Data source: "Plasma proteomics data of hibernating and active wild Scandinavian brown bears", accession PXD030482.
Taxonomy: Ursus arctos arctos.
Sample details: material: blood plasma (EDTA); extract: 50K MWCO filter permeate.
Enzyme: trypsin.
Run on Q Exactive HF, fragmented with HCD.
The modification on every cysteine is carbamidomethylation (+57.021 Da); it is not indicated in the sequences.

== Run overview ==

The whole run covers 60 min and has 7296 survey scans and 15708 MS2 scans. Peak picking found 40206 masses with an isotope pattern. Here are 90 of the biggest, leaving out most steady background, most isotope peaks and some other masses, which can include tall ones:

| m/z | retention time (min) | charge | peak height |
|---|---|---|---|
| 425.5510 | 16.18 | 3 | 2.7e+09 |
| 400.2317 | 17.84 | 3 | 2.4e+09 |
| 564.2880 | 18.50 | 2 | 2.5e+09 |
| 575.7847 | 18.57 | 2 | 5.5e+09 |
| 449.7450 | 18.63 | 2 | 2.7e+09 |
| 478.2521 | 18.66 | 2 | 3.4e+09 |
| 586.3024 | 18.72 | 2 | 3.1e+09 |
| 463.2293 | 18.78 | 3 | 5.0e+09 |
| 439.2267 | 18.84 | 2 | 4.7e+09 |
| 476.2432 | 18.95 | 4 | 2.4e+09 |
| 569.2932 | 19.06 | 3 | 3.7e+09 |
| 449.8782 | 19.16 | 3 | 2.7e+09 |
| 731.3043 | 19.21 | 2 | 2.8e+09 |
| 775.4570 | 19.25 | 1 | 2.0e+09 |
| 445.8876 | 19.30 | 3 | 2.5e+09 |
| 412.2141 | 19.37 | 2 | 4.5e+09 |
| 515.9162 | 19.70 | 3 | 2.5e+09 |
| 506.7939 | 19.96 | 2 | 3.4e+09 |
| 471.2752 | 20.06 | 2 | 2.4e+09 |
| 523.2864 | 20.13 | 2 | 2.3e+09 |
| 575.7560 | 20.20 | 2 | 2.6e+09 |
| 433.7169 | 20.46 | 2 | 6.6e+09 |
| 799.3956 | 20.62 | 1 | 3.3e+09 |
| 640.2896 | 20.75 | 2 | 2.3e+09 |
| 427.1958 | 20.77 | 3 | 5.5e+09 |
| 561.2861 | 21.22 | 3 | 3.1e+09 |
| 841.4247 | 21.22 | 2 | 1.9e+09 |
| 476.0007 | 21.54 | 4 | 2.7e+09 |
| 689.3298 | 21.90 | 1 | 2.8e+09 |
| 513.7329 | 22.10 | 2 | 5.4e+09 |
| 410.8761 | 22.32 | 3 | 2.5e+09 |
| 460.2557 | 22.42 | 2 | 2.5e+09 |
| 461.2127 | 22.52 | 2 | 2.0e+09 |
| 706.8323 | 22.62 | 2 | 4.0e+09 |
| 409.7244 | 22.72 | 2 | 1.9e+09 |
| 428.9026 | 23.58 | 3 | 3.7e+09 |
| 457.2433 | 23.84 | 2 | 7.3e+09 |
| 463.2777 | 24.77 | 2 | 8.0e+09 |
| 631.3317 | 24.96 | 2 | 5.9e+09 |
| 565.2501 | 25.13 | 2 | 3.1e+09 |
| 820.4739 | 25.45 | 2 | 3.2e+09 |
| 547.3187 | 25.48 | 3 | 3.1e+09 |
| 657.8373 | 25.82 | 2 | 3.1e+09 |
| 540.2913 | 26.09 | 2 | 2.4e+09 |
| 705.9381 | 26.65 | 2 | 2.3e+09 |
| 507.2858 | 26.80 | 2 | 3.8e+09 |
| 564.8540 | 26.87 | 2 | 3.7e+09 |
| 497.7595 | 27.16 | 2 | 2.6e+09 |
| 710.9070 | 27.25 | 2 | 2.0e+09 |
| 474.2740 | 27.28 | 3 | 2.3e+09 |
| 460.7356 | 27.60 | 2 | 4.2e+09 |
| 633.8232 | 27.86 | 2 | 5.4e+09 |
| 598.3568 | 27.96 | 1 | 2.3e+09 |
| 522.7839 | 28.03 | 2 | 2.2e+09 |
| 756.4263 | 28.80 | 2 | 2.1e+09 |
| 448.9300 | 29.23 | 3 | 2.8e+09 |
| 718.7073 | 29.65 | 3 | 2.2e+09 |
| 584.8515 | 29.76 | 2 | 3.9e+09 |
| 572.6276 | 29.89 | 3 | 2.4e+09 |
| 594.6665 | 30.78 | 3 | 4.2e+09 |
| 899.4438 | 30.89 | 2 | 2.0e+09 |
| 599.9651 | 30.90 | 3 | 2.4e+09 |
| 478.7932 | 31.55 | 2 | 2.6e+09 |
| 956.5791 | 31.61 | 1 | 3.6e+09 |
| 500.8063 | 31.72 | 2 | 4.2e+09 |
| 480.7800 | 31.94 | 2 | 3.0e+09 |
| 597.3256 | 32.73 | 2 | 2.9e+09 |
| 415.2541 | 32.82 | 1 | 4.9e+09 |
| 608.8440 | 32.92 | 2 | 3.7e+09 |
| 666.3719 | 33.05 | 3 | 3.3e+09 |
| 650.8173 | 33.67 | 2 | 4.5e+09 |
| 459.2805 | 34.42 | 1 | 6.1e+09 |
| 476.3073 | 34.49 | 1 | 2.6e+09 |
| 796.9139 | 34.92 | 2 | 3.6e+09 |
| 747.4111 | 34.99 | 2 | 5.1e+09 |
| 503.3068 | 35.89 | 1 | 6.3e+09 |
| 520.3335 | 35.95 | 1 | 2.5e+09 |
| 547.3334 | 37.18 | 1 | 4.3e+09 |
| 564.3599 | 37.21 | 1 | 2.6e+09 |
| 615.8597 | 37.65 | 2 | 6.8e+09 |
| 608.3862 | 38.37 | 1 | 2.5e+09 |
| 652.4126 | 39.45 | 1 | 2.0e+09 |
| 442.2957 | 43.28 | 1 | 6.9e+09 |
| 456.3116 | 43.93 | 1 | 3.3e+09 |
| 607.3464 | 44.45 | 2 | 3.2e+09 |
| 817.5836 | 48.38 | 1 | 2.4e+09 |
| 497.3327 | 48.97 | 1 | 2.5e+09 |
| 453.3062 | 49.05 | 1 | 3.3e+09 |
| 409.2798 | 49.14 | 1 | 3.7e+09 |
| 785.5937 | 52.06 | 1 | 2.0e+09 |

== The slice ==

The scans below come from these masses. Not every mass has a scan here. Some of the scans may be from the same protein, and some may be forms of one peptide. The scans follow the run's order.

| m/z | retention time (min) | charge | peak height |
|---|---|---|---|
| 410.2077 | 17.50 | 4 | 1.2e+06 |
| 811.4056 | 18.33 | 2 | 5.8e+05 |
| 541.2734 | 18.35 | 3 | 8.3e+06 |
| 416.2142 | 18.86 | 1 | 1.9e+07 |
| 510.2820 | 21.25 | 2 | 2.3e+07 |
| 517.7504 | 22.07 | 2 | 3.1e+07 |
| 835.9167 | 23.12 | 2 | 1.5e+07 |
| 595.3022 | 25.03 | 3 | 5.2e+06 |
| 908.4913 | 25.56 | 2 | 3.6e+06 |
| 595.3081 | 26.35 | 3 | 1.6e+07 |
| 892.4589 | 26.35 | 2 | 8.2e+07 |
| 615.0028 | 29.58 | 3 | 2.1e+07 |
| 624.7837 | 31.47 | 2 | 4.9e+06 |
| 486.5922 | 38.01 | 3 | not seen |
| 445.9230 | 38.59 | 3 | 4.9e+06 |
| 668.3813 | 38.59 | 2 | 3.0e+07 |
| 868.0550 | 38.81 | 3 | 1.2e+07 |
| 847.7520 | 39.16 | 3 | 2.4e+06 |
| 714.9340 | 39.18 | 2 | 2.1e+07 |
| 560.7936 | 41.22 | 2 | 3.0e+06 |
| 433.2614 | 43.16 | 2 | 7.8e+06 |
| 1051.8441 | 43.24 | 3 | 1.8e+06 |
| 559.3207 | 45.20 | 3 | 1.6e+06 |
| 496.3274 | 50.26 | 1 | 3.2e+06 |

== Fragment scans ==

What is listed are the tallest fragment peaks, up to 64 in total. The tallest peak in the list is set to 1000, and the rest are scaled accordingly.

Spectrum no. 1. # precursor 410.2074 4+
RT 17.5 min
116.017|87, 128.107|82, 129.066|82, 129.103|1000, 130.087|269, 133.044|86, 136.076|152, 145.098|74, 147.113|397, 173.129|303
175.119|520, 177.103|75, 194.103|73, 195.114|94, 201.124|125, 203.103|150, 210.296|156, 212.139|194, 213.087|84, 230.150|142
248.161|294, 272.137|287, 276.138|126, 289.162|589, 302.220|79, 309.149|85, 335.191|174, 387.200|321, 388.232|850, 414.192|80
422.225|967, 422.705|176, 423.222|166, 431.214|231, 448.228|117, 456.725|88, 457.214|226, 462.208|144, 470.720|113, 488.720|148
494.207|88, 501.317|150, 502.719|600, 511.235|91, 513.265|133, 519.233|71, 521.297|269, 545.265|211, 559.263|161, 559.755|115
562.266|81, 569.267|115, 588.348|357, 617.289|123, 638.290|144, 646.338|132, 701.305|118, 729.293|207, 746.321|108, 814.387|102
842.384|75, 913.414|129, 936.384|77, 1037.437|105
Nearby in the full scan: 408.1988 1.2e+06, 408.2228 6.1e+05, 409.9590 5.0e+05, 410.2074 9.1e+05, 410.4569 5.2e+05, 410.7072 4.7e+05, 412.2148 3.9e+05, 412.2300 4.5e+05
Proposed peptide: KM[Oxidation]PERGECIVSSTK
How sure: 99%
Next best: nothing close
Source protein: Afamin (AFM, A0A452RML3, Ursus americanus)
Fragment assignments: y1 at 147.113; y2 at 248.161; y3 at 335.191; y4 at 422.225; y5 at 521.297; b2 at 276.138; b7²⁺ at 422.705; b8²⁺ at 502.719; b9²⁺ at 559.263; y1-H2O at 129.103; y1-NH3 at 130.087; y2-H2O at 230.150; y4-NH3²⁺ at 203.103; b2-CH4SO at 212.139; b7-NH3²⁺ at 414.192; b8-NH3²⁺ at 494.207; internal PERGE at 569.267; C(cam) immonium at 133.044

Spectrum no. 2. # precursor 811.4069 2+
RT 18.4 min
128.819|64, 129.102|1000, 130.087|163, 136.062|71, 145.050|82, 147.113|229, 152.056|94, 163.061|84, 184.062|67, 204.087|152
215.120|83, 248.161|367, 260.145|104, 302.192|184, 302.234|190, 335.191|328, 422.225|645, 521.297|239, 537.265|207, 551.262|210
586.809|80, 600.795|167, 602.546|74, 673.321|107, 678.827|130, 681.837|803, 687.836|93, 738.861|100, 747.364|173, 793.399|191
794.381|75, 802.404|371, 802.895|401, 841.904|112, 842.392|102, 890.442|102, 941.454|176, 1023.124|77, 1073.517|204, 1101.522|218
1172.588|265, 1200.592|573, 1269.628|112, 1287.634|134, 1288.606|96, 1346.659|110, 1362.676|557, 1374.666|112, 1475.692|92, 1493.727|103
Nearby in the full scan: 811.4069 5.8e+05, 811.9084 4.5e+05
Against scan 1, the neutral mass is about 16.00 Da lighter. Recurring here: scan 1's y1, y2, y3, y4 and y5. Shifted by that mass, divided by the ion's charge: that scan's b2 to 260.145, b9²⁺ to 551.262.
Proposed peptide: KMPERGECIVSSTK
How sure: 99%
Next best: nothing close
Source protein: Afamin (AFM, A0A452RML3, Ursus americanus)
Fragment assignments: y1 at 147.113; y2 at 248.161; y3 at 335.191; y4 at 422.225; y5 at 521.297; y12 at 1362.676; y12²⁺ at 681.837; y13 at 1493.727; y13²⁺ at 747.364; b2 at 260.145; b9 at 1101.522; b9²⁺ at 551.262; b10 at 1200.592; b10²⁺ at 600.795; b11 at 1287.634; b12 at 1374.666; b12²⁺ at 687.836; b13 at 1475.692; y1-H2O at 129.102; y1-NH3 at 130.087; y12-NH3²⁺ at 673.321; b11-H2O at 1269.628; b12-H2O²⁺ at 678.827; a10 at 1172.588; a12 at 1346.659; p-H2O²⁺ at 802.404; p-NH3²⁺ at 802.895

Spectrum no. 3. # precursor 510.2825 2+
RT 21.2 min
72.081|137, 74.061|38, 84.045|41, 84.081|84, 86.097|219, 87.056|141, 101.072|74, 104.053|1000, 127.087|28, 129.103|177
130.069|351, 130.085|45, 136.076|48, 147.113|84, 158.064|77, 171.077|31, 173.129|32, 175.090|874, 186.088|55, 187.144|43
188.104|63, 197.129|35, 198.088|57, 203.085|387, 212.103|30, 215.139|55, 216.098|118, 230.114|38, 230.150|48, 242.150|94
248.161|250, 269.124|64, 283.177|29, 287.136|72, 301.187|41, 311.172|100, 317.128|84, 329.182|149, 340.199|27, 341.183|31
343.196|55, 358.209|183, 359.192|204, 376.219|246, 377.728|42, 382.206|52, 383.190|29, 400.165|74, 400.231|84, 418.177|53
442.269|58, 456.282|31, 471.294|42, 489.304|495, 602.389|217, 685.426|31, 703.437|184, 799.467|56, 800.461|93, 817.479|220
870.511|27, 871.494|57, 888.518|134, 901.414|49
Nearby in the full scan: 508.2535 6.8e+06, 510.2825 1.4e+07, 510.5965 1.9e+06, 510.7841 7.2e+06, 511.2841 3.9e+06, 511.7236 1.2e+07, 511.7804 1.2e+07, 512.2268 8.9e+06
Proposed peptide: MANTIIQTK
How sure: 99%
Next best: nothing close
Source protein: Inter-alpha-trypsin inhibitor heavy chain 2 (ITIH2, A0A452R691, Ursus americanus)
Fragment assignments: y1 at 147.113; y2 at 248.161; y3 at 376.219; y4 at 489.304; y5 at 602.389; y6 at 703.437; y7 at 817.479; y8 at 888.518; b2 at 203.085; b3 at 317.128; b4 at 418.177; y1-H2O at 129.103; y1-NH3 at 130.085; y2-H2O at 230.150; y3-H2O at 358.209; y3-NH3 at 359.192; y4-H2O at 471.294; y6-H2O at 685.426; y7-H2O at 799.467; y8-H2O at 870.511; y8-NH3 at 871.494; b4-H2O at 400.165; a2 at 175.090; internal AN at 186.088; internal TI-CO at 187.144; internal NT-CO at 188.104; internal TI-H2O at 197.129; internal NT-H2O at 198.088; internal QT-H2O at 212.103; internal TI at 215.139; internal NT at 216.098; internal QT at 230.114; internal IQ at 242.150; internal ANT-H2O at 269.124; internal ANT at 287.136; internal NTI-H2O at 311.172; internal NTI at 329.182; internal IQT at 343.196; internal NTII at 442.269; internal TIIQ at 456.282; T immonium at 74.061; Q-NH3 immonium at 84.045; K-NH3 immonium at 84.081; L/I immonium at 86.097; N immonium at 87.056; Q immonium at 101.072; M immonium at 104.053

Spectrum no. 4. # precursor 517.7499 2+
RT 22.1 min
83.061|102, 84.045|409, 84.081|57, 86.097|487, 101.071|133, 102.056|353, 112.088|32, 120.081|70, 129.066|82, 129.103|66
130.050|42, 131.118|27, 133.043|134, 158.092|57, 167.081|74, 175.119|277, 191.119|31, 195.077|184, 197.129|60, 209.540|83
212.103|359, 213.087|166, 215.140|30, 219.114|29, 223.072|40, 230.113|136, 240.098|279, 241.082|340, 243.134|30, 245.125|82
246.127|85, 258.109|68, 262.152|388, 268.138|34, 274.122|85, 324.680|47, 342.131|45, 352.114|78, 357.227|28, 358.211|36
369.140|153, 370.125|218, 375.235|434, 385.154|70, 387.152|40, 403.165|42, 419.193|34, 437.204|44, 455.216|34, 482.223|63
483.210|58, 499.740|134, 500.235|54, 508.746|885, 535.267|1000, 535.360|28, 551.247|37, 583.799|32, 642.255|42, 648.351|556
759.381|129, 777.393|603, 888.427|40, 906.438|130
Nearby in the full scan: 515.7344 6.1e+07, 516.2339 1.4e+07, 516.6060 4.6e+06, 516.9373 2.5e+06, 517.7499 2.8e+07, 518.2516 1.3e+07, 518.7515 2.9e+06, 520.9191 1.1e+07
Proposed peptide: QEELCLSR
How sure: 99%
Next best: nothing close
Source protein: Retinol-binding protein (RBP4, A0A8M1FFM9, Ursus maritimus)
Fragment assignments: y1 at 175.119; y2 at 262.152; y3 at 375.235; y4 at 535.267; y4²⁺ at 268.138; y5 at 648.351; y5²⁺ at 324.680; y6 at 777.393; y7 at 906.438; b2 at 258.109; b3 at 387.152; b4 at 500.235; y1-NH3 at 158.092; y2-NH3 at 245.125; y3-H2O at 357.227; y3-NH3 at 358.211; y6-H2O at 759.381; y7-H2O at 888.427; b2-H2O at 240.098; b2-NH3 at 241.082; b3-H2O at 369.140; b3-NH3 at 370.125; b4-H2O at 482.223; b4-NH3 at 483.210; b5-H2O at 642.255; a1 at 101.071; a2 at 230.113; p-H2O²⁺ at 508.746; internal EL-CO at 215.140; internal EL at 243.134; internal LC-CO at 246.127; internal LC at 274.122; internal ELC-H2O at 385.154; internal ELC at 403.165; E-H2O immonium at 84.045; L/I immonium at 86.097; E immonium at 102.056; R-NH3 immonium at 112.088; C(cam) immonium at 133.043

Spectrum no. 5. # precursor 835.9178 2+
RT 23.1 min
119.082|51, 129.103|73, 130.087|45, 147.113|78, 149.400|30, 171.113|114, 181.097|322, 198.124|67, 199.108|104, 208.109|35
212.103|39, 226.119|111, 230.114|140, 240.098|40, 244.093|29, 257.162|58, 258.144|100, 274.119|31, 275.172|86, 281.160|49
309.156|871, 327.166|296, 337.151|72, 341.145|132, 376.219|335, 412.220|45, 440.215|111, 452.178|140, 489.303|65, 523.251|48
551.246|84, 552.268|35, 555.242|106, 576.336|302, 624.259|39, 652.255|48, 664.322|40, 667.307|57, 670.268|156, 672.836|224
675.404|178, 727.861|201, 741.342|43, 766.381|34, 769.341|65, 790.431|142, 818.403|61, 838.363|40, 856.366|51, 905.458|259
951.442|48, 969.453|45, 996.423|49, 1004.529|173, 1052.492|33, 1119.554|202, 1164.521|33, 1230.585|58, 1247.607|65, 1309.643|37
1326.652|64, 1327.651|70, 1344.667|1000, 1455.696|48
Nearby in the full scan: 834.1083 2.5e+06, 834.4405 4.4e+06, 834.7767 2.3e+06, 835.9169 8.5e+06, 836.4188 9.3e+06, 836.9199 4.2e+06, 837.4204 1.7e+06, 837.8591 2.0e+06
Proposed peptide: PTQPQDVDDVSITQK
How sure: 99%
Next best: nothing close
Source protein: Afamin (AFM, A0A452RML3, Ursus americanus)
Fragment assignments: y1 at 147.113; y2 at 275.172; y3 at 376.219; y4 at 489.303; y5 at 576.336; y6 at 675.404; y7 at 790.431; y8 at 905.458; y9 at 1004.529; y10 at 1119.554; y11 at 1247.607; y12 at 1344.667; y12²⁺ at 672.836; b2 at 199.108; b3 at 327.166; b6 at 667.307; b7 at 766.381; b9 at 996.423; y1-H2O at 129.103; y1-NH3 at 130.087; y2-H2O at 257.162; y2-NH3 at 258.144; y11-NH3 at 1230.585; y12-H2O at 1326.652; y12-NH3²⁺ at 664.322; y13-NH3 at 1455.696; y13-H2O²⁺ at 727.861; b2-H2O at 181.097; b3-H2O at 309.156; b11-H2O at 1164.521; a2 at 171.113; internal QP-CO at 198.124; internal TQ-H2O at 212.103; internal QP at 226.119; internal TQ at 230.114; internal QD at 244.093; internal PQD at 341.145; internal PQDV at 440.215; internal PQDVD at 555.242; internal PQDVDD at 670.268; y12-H2O 13C at 1327.651

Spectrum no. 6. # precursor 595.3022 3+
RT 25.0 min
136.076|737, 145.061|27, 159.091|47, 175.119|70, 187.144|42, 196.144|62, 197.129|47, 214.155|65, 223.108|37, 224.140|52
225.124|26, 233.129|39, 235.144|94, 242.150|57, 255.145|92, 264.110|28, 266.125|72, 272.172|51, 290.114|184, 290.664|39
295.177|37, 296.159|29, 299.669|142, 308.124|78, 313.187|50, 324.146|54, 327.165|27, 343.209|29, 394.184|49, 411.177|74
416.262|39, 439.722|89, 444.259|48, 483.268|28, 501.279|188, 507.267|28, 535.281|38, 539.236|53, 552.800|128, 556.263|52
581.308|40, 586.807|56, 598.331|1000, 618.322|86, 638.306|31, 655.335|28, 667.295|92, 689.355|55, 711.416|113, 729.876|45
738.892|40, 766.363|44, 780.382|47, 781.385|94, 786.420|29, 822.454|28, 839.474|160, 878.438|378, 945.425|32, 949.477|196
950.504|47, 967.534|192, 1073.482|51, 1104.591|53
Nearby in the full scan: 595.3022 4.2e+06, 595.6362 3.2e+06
Proposed peptide: GSYVSWHQQLPGTAPR
How sure: 99%
Next best: nothing close
Source protein: Ig-like domain-containing protein (A0A452RJH1, Ursus americanus)
Fragment assignments: y1 at 175.119; y2 at 272.172; y3 at 343.209; y4 at 444.259; y5 at 501.279; y6 at 598.331; y6²⁺ at 299.669; y7 at 711.416; y8 at 839.474; y9 at 967.534; y10 at 1104.591; y10²⁺ at 552.800; y12²⁺ at 689.355; y13²⁺ at 738.892; b2 at 145.061; b3 at 308.124; b8 at 945.425; b9 at 1073.482; y2-NH3 at 255.145; y5-H2O at 483.268; y6-NH3 at 581.308; y6-H2O²⁺ at 290.664; y8-NH3 at 822.454; y9-NH3 at 950.504; b3-H2O at 290.114; internal QL-CO at 214.155; internal QL at 242.150; internal HQ at 266.125; internal WH at 324.146; internal PGTA at 327.165; internal HQQ at 394.184; internal SWH at 411.177; internal HQQL at 507.267; internal SWHQ at 539.236; Y immonium at 136.076; W immonium at 159.091

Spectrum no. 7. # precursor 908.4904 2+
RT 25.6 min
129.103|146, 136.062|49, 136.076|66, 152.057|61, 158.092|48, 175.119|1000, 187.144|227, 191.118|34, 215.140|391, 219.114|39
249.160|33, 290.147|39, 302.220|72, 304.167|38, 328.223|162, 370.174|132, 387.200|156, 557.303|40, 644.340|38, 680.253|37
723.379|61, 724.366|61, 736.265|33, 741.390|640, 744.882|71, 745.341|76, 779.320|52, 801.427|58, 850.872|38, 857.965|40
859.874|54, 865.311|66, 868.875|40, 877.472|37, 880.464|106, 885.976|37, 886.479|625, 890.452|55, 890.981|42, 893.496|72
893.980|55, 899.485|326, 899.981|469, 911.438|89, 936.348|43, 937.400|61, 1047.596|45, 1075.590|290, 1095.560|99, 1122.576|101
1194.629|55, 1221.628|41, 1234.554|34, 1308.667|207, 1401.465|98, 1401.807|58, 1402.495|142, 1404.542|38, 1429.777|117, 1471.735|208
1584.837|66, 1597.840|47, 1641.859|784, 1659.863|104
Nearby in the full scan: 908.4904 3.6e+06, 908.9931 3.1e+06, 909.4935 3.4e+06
Proposed peptide: [Delta:H(2)C(2)]-TVIYSSNKRPSGIPDR
How sure: 35%
Next best: nothing close
Source protein: Ig-like domain-containing protein (A0A452RJH1, Ursus americanus), if the peptide is right
Fragment assignments: y1 at 175.119; y2 at 290.147; y3 at 387.200; y5 at 557.303; y6 at 644.340; y7 at 741.390; b9 at 1075.590; b13 at 1429.777; b15 at 1641.859; y1-NH3 at 158.092; y3-NH3 at 370.174; y7-H2O at 723.379; y7-NH3 at 724.366; y8-NH3 at 880.464; a9 at 1047.596; p-H2O²⁺ at 899.485; p-NH3²⁺ at 899.981; Y immonium at 136.076

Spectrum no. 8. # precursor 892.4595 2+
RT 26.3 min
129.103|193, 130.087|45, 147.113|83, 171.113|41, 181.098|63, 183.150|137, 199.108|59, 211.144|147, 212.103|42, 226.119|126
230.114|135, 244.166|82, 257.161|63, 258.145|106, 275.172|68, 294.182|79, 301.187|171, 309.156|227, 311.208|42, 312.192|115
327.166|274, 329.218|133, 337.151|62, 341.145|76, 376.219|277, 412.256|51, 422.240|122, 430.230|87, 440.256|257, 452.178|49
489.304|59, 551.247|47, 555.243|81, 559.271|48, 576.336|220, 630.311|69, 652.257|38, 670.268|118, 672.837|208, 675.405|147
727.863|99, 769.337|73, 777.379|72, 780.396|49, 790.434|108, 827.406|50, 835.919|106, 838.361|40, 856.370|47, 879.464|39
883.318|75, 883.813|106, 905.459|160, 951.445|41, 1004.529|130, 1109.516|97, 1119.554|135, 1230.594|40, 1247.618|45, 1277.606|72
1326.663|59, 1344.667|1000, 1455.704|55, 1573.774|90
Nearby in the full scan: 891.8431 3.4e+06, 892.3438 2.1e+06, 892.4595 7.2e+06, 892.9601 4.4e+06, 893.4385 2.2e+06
Relative to scan 5, the neutral mass is about 113.08 Da heavier. Shared peaks include scan 5's y6, y7, y8, y9, y10, y11, y12 and y12²⁺. Shifted by that mass: that scan's b2 to 312.192 (b3 here), b3 to 440.256 (b4 here), b6 to 780.396 (b7 here), b7 to 879.464 (b8 here), b9 to 1109.516 (b10 here).
Proposed peptide: LPTQPQDVDDVSITQK
How sure: 99%
Next best: nothing close
Source protein: Afamin (AFM, A0A452RML3, Ursus americanus)
Fragment assignments: y1 at 147.113; y2 at 275.172; y3 at 376.219; y4 at 489.304; y5 at 576.336; y6 at 675.405; y7 at 790.434; y8 at 905.459; y9 at 1004.529; y10 at 1119.554; y11 at 1247.618; y12 at 1344.667; y12²⁺ at 672.837; y14 at 1573.774; y15²⁺ at 835.919; b2 at 211.144; b3 at 312.192; b4 at 440.256; b7 at 780.396; b8 at 879.464; b10 at 1109.516; y1-H2O at 129.103; y1-NH3 at 130.087; y2-H2O at 257.161; y2-NH3 at 258.145; y11-NH3 at 1230.594; y12-H2O at 1326.663; y13-NH3 at 1455.704; y13-H2O²⁺ at 727.863; y15-NH3²⁺ at 827.406; b3-H2O at 294.182; b4-H2O at 422.240; b12-H2O at 1277.606; a2 at 183.150; a4 at 412.256; internal PT-CO at 171.113; internal PT-H2O at 181.098; internal PT at 199.108; internal TQ-H2O at 212.103; internal QP at 226.119; internal TQ at 230.114; internal PTQ-H2O at 309.156; internal PTQ at 327.166; internal PQD at 341.145; internal SITQ at 430.230; internal PQDVD at 555.243; internal PQDVDD at 670.268

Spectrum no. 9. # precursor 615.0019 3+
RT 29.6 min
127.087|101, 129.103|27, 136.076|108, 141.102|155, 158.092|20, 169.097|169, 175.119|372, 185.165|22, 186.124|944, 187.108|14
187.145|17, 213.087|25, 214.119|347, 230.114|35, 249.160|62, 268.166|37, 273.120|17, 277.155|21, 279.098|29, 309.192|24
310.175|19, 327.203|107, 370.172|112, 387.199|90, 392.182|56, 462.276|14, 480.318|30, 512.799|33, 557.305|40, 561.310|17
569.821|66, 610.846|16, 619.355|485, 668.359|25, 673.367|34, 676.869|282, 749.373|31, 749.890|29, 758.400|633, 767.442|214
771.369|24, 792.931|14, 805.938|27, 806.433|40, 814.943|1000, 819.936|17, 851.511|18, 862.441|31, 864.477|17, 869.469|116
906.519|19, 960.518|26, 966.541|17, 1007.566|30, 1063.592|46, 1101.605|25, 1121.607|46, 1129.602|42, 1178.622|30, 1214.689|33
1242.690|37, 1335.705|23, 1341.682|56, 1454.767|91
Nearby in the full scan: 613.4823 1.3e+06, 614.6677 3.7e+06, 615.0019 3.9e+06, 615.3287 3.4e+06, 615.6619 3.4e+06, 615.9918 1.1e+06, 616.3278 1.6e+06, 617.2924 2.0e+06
Proposed peptide: unidentified

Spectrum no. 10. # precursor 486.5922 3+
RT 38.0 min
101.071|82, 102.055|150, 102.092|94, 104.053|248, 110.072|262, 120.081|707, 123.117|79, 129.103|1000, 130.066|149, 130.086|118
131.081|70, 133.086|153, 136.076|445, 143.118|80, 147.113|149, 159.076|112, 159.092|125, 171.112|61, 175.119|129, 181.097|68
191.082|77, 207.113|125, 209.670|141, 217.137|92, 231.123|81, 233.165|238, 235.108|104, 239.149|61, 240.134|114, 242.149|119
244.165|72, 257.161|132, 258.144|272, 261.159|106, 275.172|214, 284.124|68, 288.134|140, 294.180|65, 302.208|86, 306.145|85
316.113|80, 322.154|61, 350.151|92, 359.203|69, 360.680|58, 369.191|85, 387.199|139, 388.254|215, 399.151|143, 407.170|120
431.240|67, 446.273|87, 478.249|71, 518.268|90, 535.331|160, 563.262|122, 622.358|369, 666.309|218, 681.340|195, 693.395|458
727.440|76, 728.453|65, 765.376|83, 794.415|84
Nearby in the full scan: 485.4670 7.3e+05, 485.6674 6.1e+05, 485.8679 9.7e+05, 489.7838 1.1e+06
Proposed peptide: MKYWGVASFLQK
How sure: 99%
Next best: nothing close
Source protein: Retinol-binding protein (RBP4, A0A8M1FFM9, Ursus maritimus)
Fragment assignments: y1 at 147.113; y2 at 275.172; y3 at 388.254; y5 at 622.358; y6 at 693.395; b5 at 666.309; b6 at 765.376; y1-H2O at 129.103; y1-NH3 at 130.086; y2-H2O at 257.161; y2-NH3 at 258.144; internal ASF-H2O at 288.134; internal ASF at 306.145; internal YWG at 407.170; internal KYW at 478.249; Q immonium at 101.071; M immonium at 104.053; F immonium at 120.081; Y immonium at 136.076; W immonium at 159.092

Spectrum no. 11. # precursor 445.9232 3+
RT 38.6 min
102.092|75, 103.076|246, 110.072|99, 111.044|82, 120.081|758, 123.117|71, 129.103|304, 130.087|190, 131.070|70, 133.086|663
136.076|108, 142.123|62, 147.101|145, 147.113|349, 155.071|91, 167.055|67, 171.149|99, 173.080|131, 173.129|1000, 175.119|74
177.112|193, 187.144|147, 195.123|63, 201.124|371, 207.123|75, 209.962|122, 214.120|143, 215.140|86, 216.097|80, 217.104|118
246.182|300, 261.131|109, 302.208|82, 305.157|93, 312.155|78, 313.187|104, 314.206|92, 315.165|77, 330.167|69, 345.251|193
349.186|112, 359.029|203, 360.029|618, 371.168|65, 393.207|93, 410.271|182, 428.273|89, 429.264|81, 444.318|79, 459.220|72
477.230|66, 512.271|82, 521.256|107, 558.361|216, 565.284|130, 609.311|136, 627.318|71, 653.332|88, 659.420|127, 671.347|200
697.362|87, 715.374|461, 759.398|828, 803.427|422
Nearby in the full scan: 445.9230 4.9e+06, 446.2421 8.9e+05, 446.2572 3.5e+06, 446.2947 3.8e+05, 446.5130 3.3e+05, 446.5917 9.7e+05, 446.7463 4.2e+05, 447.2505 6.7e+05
Proposed peptide: SLLTDFTNVVVK
How sure: 99%
Next best: nothing close
Source protein: Afamin (AFM, A0A452RML3, Ursus americanus)
Fragment assignments: y1 at 147.113; y2 at 246.182; y3 at 345.251; y3²⁺ at 173.129; y4 at 444.318; y5 at 558.361; b2 at 201.124; b3 at 314.206; y1-H2O at 129.103; y1-NH3 at 130.087; b5-H2O at 512.271; internal LTD-H2O at 312.155; internal NVV at 313.187; internal TNV at 315.165; internal LTD at 330.167; F immonium at 120.081

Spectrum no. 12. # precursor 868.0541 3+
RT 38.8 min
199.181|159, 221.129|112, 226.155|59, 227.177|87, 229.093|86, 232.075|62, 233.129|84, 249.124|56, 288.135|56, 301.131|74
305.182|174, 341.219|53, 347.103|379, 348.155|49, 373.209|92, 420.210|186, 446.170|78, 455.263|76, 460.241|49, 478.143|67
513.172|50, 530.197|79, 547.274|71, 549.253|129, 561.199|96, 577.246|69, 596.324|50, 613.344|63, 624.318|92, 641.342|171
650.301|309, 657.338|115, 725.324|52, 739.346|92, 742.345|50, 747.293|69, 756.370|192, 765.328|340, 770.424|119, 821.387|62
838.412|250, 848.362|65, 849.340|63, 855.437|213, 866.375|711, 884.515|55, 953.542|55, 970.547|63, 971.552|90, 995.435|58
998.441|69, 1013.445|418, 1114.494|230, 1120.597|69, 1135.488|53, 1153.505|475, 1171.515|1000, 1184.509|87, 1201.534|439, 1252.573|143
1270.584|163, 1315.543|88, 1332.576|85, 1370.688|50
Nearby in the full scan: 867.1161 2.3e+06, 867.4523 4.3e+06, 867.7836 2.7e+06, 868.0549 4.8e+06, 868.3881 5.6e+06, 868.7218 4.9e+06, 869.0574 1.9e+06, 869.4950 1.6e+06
Proposed peptide: LLNNWDVCADMVGTFTDTEDSAK
How sure: 99%
Next best: nothing close
Source protein: Retinol-binding protein (RBP4, A0A8M1FFM9, Ursus maritimus)
Fragment assignments: y3 at 305.182; y4 at 420.210; y5 at 549.253; y6 at 650.301; y7 at 765.328; y8 at 866.375; y9 at 1013.445; y10 at 1114.494; y11 at 1171.515; y12 at 1270.584; b2 at 227.177; b3 at 341.219; b4 at 455.263; b5 at 641.342; b6 at 756.370; b7 at 855.437; b10 at 1201.534; b11 at 1332.576; y8-H2O at 848.362; y9-H2O at 995.435; y11-H2O at 1153.505; y12-H2O at 1252.573; b5-NH3 at 624.318; b6-NH3 at 739.346; b7-NH3 at 838.412; b8-NH3 at 998.441; b10-NH3 at 1184.509; b11-NH3 at 1315.543; a2 at 199.181; a5 at 613.344; internal TF-CO at 221.129; internal NN at 229.093; internal CA at 232.075; internal TF at 249.124; internal NW at 301.131; internal CAD at 347.103; internal DVCA at 446.170; internal CADM at 478.143; internal NNWD at 530.197

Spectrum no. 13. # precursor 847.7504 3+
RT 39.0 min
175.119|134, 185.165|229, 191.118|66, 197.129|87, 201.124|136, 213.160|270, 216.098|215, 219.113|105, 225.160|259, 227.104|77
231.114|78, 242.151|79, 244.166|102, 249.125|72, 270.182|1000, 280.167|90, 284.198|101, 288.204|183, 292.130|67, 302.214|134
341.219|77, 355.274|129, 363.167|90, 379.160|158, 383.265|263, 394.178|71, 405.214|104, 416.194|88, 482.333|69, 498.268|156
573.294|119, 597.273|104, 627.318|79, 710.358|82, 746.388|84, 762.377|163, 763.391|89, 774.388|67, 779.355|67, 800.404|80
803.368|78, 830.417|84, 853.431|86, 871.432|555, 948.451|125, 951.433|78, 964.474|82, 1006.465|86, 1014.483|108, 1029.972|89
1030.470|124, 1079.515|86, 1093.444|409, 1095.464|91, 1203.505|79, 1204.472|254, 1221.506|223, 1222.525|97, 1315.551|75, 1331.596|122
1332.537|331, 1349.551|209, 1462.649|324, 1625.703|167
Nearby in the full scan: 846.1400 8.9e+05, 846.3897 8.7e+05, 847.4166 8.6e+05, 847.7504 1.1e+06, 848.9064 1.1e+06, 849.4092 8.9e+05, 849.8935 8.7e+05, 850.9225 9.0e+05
Proposed peptide: none found

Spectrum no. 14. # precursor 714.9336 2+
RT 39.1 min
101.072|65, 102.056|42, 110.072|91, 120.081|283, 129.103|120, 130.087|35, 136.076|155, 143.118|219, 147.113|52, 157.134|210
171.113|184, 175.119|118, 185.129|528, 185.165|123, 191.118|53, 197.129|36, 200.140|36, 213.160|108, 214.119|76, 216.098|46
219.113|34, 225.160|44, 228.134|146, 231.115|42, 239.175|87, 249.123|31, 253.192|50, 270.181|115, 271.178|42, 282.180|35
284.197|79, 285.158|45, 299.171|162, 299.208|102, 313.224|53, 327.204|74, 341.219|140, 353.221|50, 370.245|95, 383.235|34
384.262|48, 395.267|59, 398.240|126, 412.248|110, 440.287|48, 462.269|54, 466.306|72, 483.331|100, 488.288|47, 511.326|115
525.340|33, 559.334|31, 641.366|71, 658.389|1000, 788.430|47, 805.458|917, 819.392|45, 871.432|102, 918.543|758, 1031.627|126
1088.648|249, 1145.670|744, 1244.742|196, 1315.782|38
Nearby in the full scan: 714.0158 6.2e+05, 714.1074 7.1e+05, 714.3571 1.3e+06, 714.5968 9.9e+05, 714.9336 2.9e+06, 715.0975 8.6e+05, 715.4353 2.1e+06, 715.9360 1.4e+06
Proposed peptide: IAVGGLLFPVSSLR
How sure: 99%
Next best: nothing close
Source protein: Sex hormone-binding globulin (SHBG, A0A452QA18, Ursus americanus)
Fragment assignments: y1 at 175.119; y4 at 462.269; y6 at 658.389; y7 at 805.458; y8 at 918.543; y9 at 1031.627; y10 at 1088.648; y11 at 1145.670; y12 at 1244.742; y13 at 1315.782; b2 at 185.129; b3 at 284.197; b4 at 341.219; b5 at 398.240; b6 at 511.326; y2-NH3 at 271.178; y6-NH3 at 641.366; y7-NH3 at 788.430; a2 at 157.134; a4 at 313.224; a5 at 370.245; a6 at 483.331; internal AV-CO at 143.118; internal AV at 171.113; internal PV at 197.129; internal VGG at 214.119; internal AVG at 228.134; internal AVGG at 285.158; internal VGGL at 327.204; F immonium at 120.081

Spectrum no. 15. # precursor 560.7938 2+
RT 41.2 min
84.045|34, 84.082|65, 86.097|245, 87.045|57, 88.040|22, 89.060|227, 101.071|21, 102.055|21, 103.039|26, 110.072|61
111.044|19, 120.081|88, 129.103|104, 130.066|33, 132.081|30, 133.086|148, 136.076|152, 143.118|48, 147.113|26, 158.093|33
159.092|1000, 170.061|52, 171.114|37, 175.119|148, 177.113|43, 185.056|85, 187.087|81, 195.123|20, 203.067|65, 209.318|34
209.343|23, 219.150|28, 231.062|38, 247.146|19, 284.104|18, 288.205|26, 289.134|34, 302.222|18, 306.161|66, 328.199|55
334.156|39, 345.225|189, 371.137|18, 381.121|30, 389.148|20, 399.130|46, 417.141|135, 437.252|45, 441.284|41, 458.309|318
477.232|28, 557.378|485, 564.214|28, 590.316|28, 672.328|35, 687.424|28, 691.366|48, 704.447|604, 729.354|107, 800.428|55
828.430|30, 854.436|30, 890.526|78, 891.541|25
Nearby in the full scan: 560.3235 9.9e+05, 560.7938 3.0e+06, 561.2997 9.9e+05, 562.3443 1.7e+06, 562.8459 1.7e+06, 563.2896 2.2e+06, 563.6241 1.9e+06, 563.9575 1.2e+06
Proposed peptide: DDWFVLGLR
How sure: 99%
Next best: nothing close
Source protein: Sex hormone-binding globulin (SHBG, A0A452QA18, Ursus americanus)
Fragment assignments: y1 at 175.119; y2 at 288.205; y3 at 345.225; y4 at 458.309; y5 at 557.378; y6 at 704.447; y7 at 890.526; b2 at 231.062; b3 at 417.141; b4 at 564.214; y1-NH3 at 158.093; y3-NH3 at 328.199; y4-NH3 at 441.284; y6-NH3 at 687.424; y7-NH3²⁺ at 437.252; b3-H2O at 399.130; a1 at 88.040; a2 at 203.067; a3 at 389.148; internal LG-CO at 143.118; internal LG at 171.114; internal FV-CO at 219.150; internal FV at 247.146; internal WF-CO at 306.161; internal WF at 334.156; L/I immonium at 86.097; F immonium at 120.081; W immonium at 159.092

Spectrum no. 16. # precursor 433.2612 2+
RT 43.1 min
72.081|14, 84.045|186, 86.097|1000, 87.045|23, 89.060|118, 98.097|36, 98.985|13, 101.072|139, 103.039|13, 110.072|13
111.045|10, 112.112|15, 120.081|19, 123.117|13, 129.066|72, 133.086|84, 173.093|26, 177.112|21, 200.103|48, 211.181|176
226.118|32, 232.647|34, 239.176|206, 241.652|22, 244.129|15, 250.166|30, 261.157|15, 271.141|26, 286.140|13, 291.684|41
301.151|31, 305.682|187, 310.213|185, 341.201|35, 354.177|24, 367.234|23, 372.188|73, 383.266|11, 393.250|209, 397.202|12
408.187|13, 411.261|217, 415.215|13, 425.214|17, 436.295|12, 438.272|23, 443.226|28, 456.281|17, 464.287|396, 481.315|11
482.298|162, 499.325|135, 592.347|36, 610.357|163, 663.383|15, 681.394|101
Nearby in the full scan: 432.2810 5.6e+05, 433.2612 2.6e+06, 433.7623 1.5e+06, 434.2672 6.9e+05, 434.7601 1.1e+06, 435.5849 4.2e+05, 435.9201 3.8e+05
Proposed peptide: unassigned

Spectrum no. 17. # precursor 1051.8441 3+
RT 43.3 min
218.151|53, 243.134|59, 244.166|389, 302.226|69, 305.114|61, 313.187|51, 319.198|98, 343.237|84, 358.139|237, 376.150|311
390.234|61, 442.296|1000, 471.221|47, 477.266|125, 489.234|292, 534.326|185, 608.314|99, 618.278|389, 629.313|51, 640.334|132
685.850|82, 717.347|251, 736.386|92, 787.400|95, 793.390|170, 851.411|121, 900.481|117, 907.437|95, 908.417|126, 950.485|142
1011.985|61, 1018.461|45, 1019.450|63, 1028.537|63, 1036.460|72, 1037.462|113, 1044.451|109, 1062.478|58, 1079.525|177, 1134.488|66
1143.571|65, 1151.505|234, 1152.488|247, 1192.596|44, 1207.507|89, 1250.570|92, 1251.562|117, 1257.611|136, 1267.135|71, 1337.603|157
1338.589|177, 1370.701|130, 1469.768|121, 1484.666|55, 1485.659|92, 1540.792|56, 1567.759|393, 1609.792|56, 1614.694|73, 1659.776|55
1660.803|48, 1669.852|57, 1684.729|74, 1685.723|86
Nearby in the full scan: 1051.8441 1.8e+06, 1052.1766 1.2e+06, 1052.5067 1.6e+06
Proposed peptide: KDPEGLFLQDNIVAEFSVDENGQMSATAK
How sure: 99%
Next best: nothing close
Source protein: Retinol-binding protein (RBP4, A0A8M1FFM9, Ursus maritimus)
Fragment assignments: y2 at 218.151; y3 at 319.198; y4 at 390.234; y5 at 477.266; y6 at 608.314; y8 at 793.390; y9 at 907.437; y10 at 1036.460; y11 at 1151.505; y12 at 1250.570; y13 at 1337.603; y14 at 1484.666; y16 at 1684.729; b6 at 640.334; b7 at 787.400; b8 at 900.481; b9 at 1028.537; b10 at 1143.571; b11 at 1257.611; b11²⁺ at 629.313; b12 at 1370.701; b12²⁺ at 685.850; b13 at 1469.768; b14 at 1540.792; b15 at 1669.852; y10-H2O at 1018.461; y10-NH3 at 1019.450; y11-NH3 at 1134.488; a3 at 313.187; internal QDN at 358.139; internal LQDN at 471.221; y14 13C at 1485.659; y16 13C at 1685.723

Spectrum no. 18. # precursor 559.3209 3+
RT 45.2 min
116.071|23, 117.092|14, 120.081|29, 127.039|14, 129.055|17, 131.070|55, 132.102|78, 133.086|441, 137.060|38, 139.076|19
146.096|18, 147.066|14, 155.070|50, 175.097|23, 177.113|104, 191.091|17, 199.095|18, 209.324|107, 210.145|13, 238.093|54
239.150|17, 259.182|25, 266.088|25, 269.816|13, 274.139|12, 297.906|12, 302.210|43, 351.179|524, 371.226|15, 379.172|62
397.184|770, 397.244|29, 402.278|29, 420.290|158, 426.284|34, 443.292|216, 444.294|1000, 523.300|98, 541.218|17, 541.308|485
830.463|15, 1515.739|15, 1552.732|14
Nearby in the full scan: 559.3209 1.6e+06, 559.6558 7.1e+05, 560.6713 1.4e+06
Proposed peptide: no reliable match

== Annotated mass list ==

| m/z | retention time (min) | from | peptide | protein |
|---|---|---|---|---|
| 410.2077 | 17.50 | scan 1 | KM[Oxidation]PERGECIVSSTK | AFM |
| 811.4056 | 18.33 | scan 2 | KMPERGECIVSSTK | AFM |
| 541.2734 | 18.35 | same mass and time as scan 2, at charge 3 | KMPERGECIVSSTK | AFM |
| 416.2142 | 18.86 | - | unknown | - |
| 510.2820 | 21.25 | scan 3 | MANTIIQTK | ITIH2 |
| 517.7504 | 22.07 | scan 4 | QEELCLSR | RBP4 |
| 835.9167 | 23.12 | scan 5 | PTQPQDVDDVSITQK | AFM |
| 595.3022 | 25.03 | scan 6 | GSYVSWHQQLPGTAPR | Ig-like domain-containing protein (A0A452RJH1) |
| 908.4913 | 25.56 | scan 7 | [Delta:H(2)C(2)]-TVIYSSNKRPSGIPDR (only a guess) | Ig-like domain-containing protein (A0A452RJH1), if the peptide is right |
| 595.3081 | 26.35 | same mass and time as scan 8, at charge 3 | LPTQPQDVDDVSITQK | AFM |
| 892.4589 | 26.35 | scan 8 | LPTQPQDVDDVSITQK | AFM |
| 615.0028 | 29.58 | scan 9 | unknown | - |
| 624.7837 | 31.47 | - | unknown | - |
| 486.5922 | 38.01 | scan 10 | MKYWGVASFLQK | RBP4 |
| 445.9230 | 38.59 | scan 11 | SLLTDFTNVVVK | AFM |
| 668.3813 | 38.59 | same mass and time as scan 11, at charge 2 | SLLTDFTNVVVK | AFM |
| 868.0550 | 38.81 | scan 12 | LLNNWDVCADMVGTFTDTEDSAK | RBP4 |
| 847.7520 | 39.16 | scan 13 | unknown | - |
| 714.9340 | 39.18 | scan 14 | IAVGGLLFPVSSLR | SHBG |
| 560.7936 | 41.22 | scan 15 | DDWFVLGLR | SHBG |
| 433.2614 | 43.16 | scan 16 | unknown | - |
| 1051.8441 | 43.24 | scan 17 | KDPEGLFLQDNIVAEFSVDENGQMSATAK | RBP4 |
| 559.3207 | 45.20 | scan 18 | unknown | - |
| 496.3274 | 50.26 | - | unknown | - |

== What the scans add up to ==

- Scans 1, 2, 5, 8 and 11: 4 peptides of Afamin (AFM, A0A452RML3, Ursus americanus). These scans cover residues 22-37, 306-319 and 568-579 of its 604 residues.
- Scans 4, 10, 12 and 17: 4 peptides of Retinol-binding protein (RBP4, A0A8M1FFM9, Ursus maritimus). These scans cover residues 48-76, 81-103, 106-117 and 174-181 of its 201 residues.
- Scans 14 and 15: 2 peptides of Sex hormone-binding globulin (SHBG, A0A452QA18, Ursus americanus). These scans cover residues 95-103 and 172-185 of its 404 residues.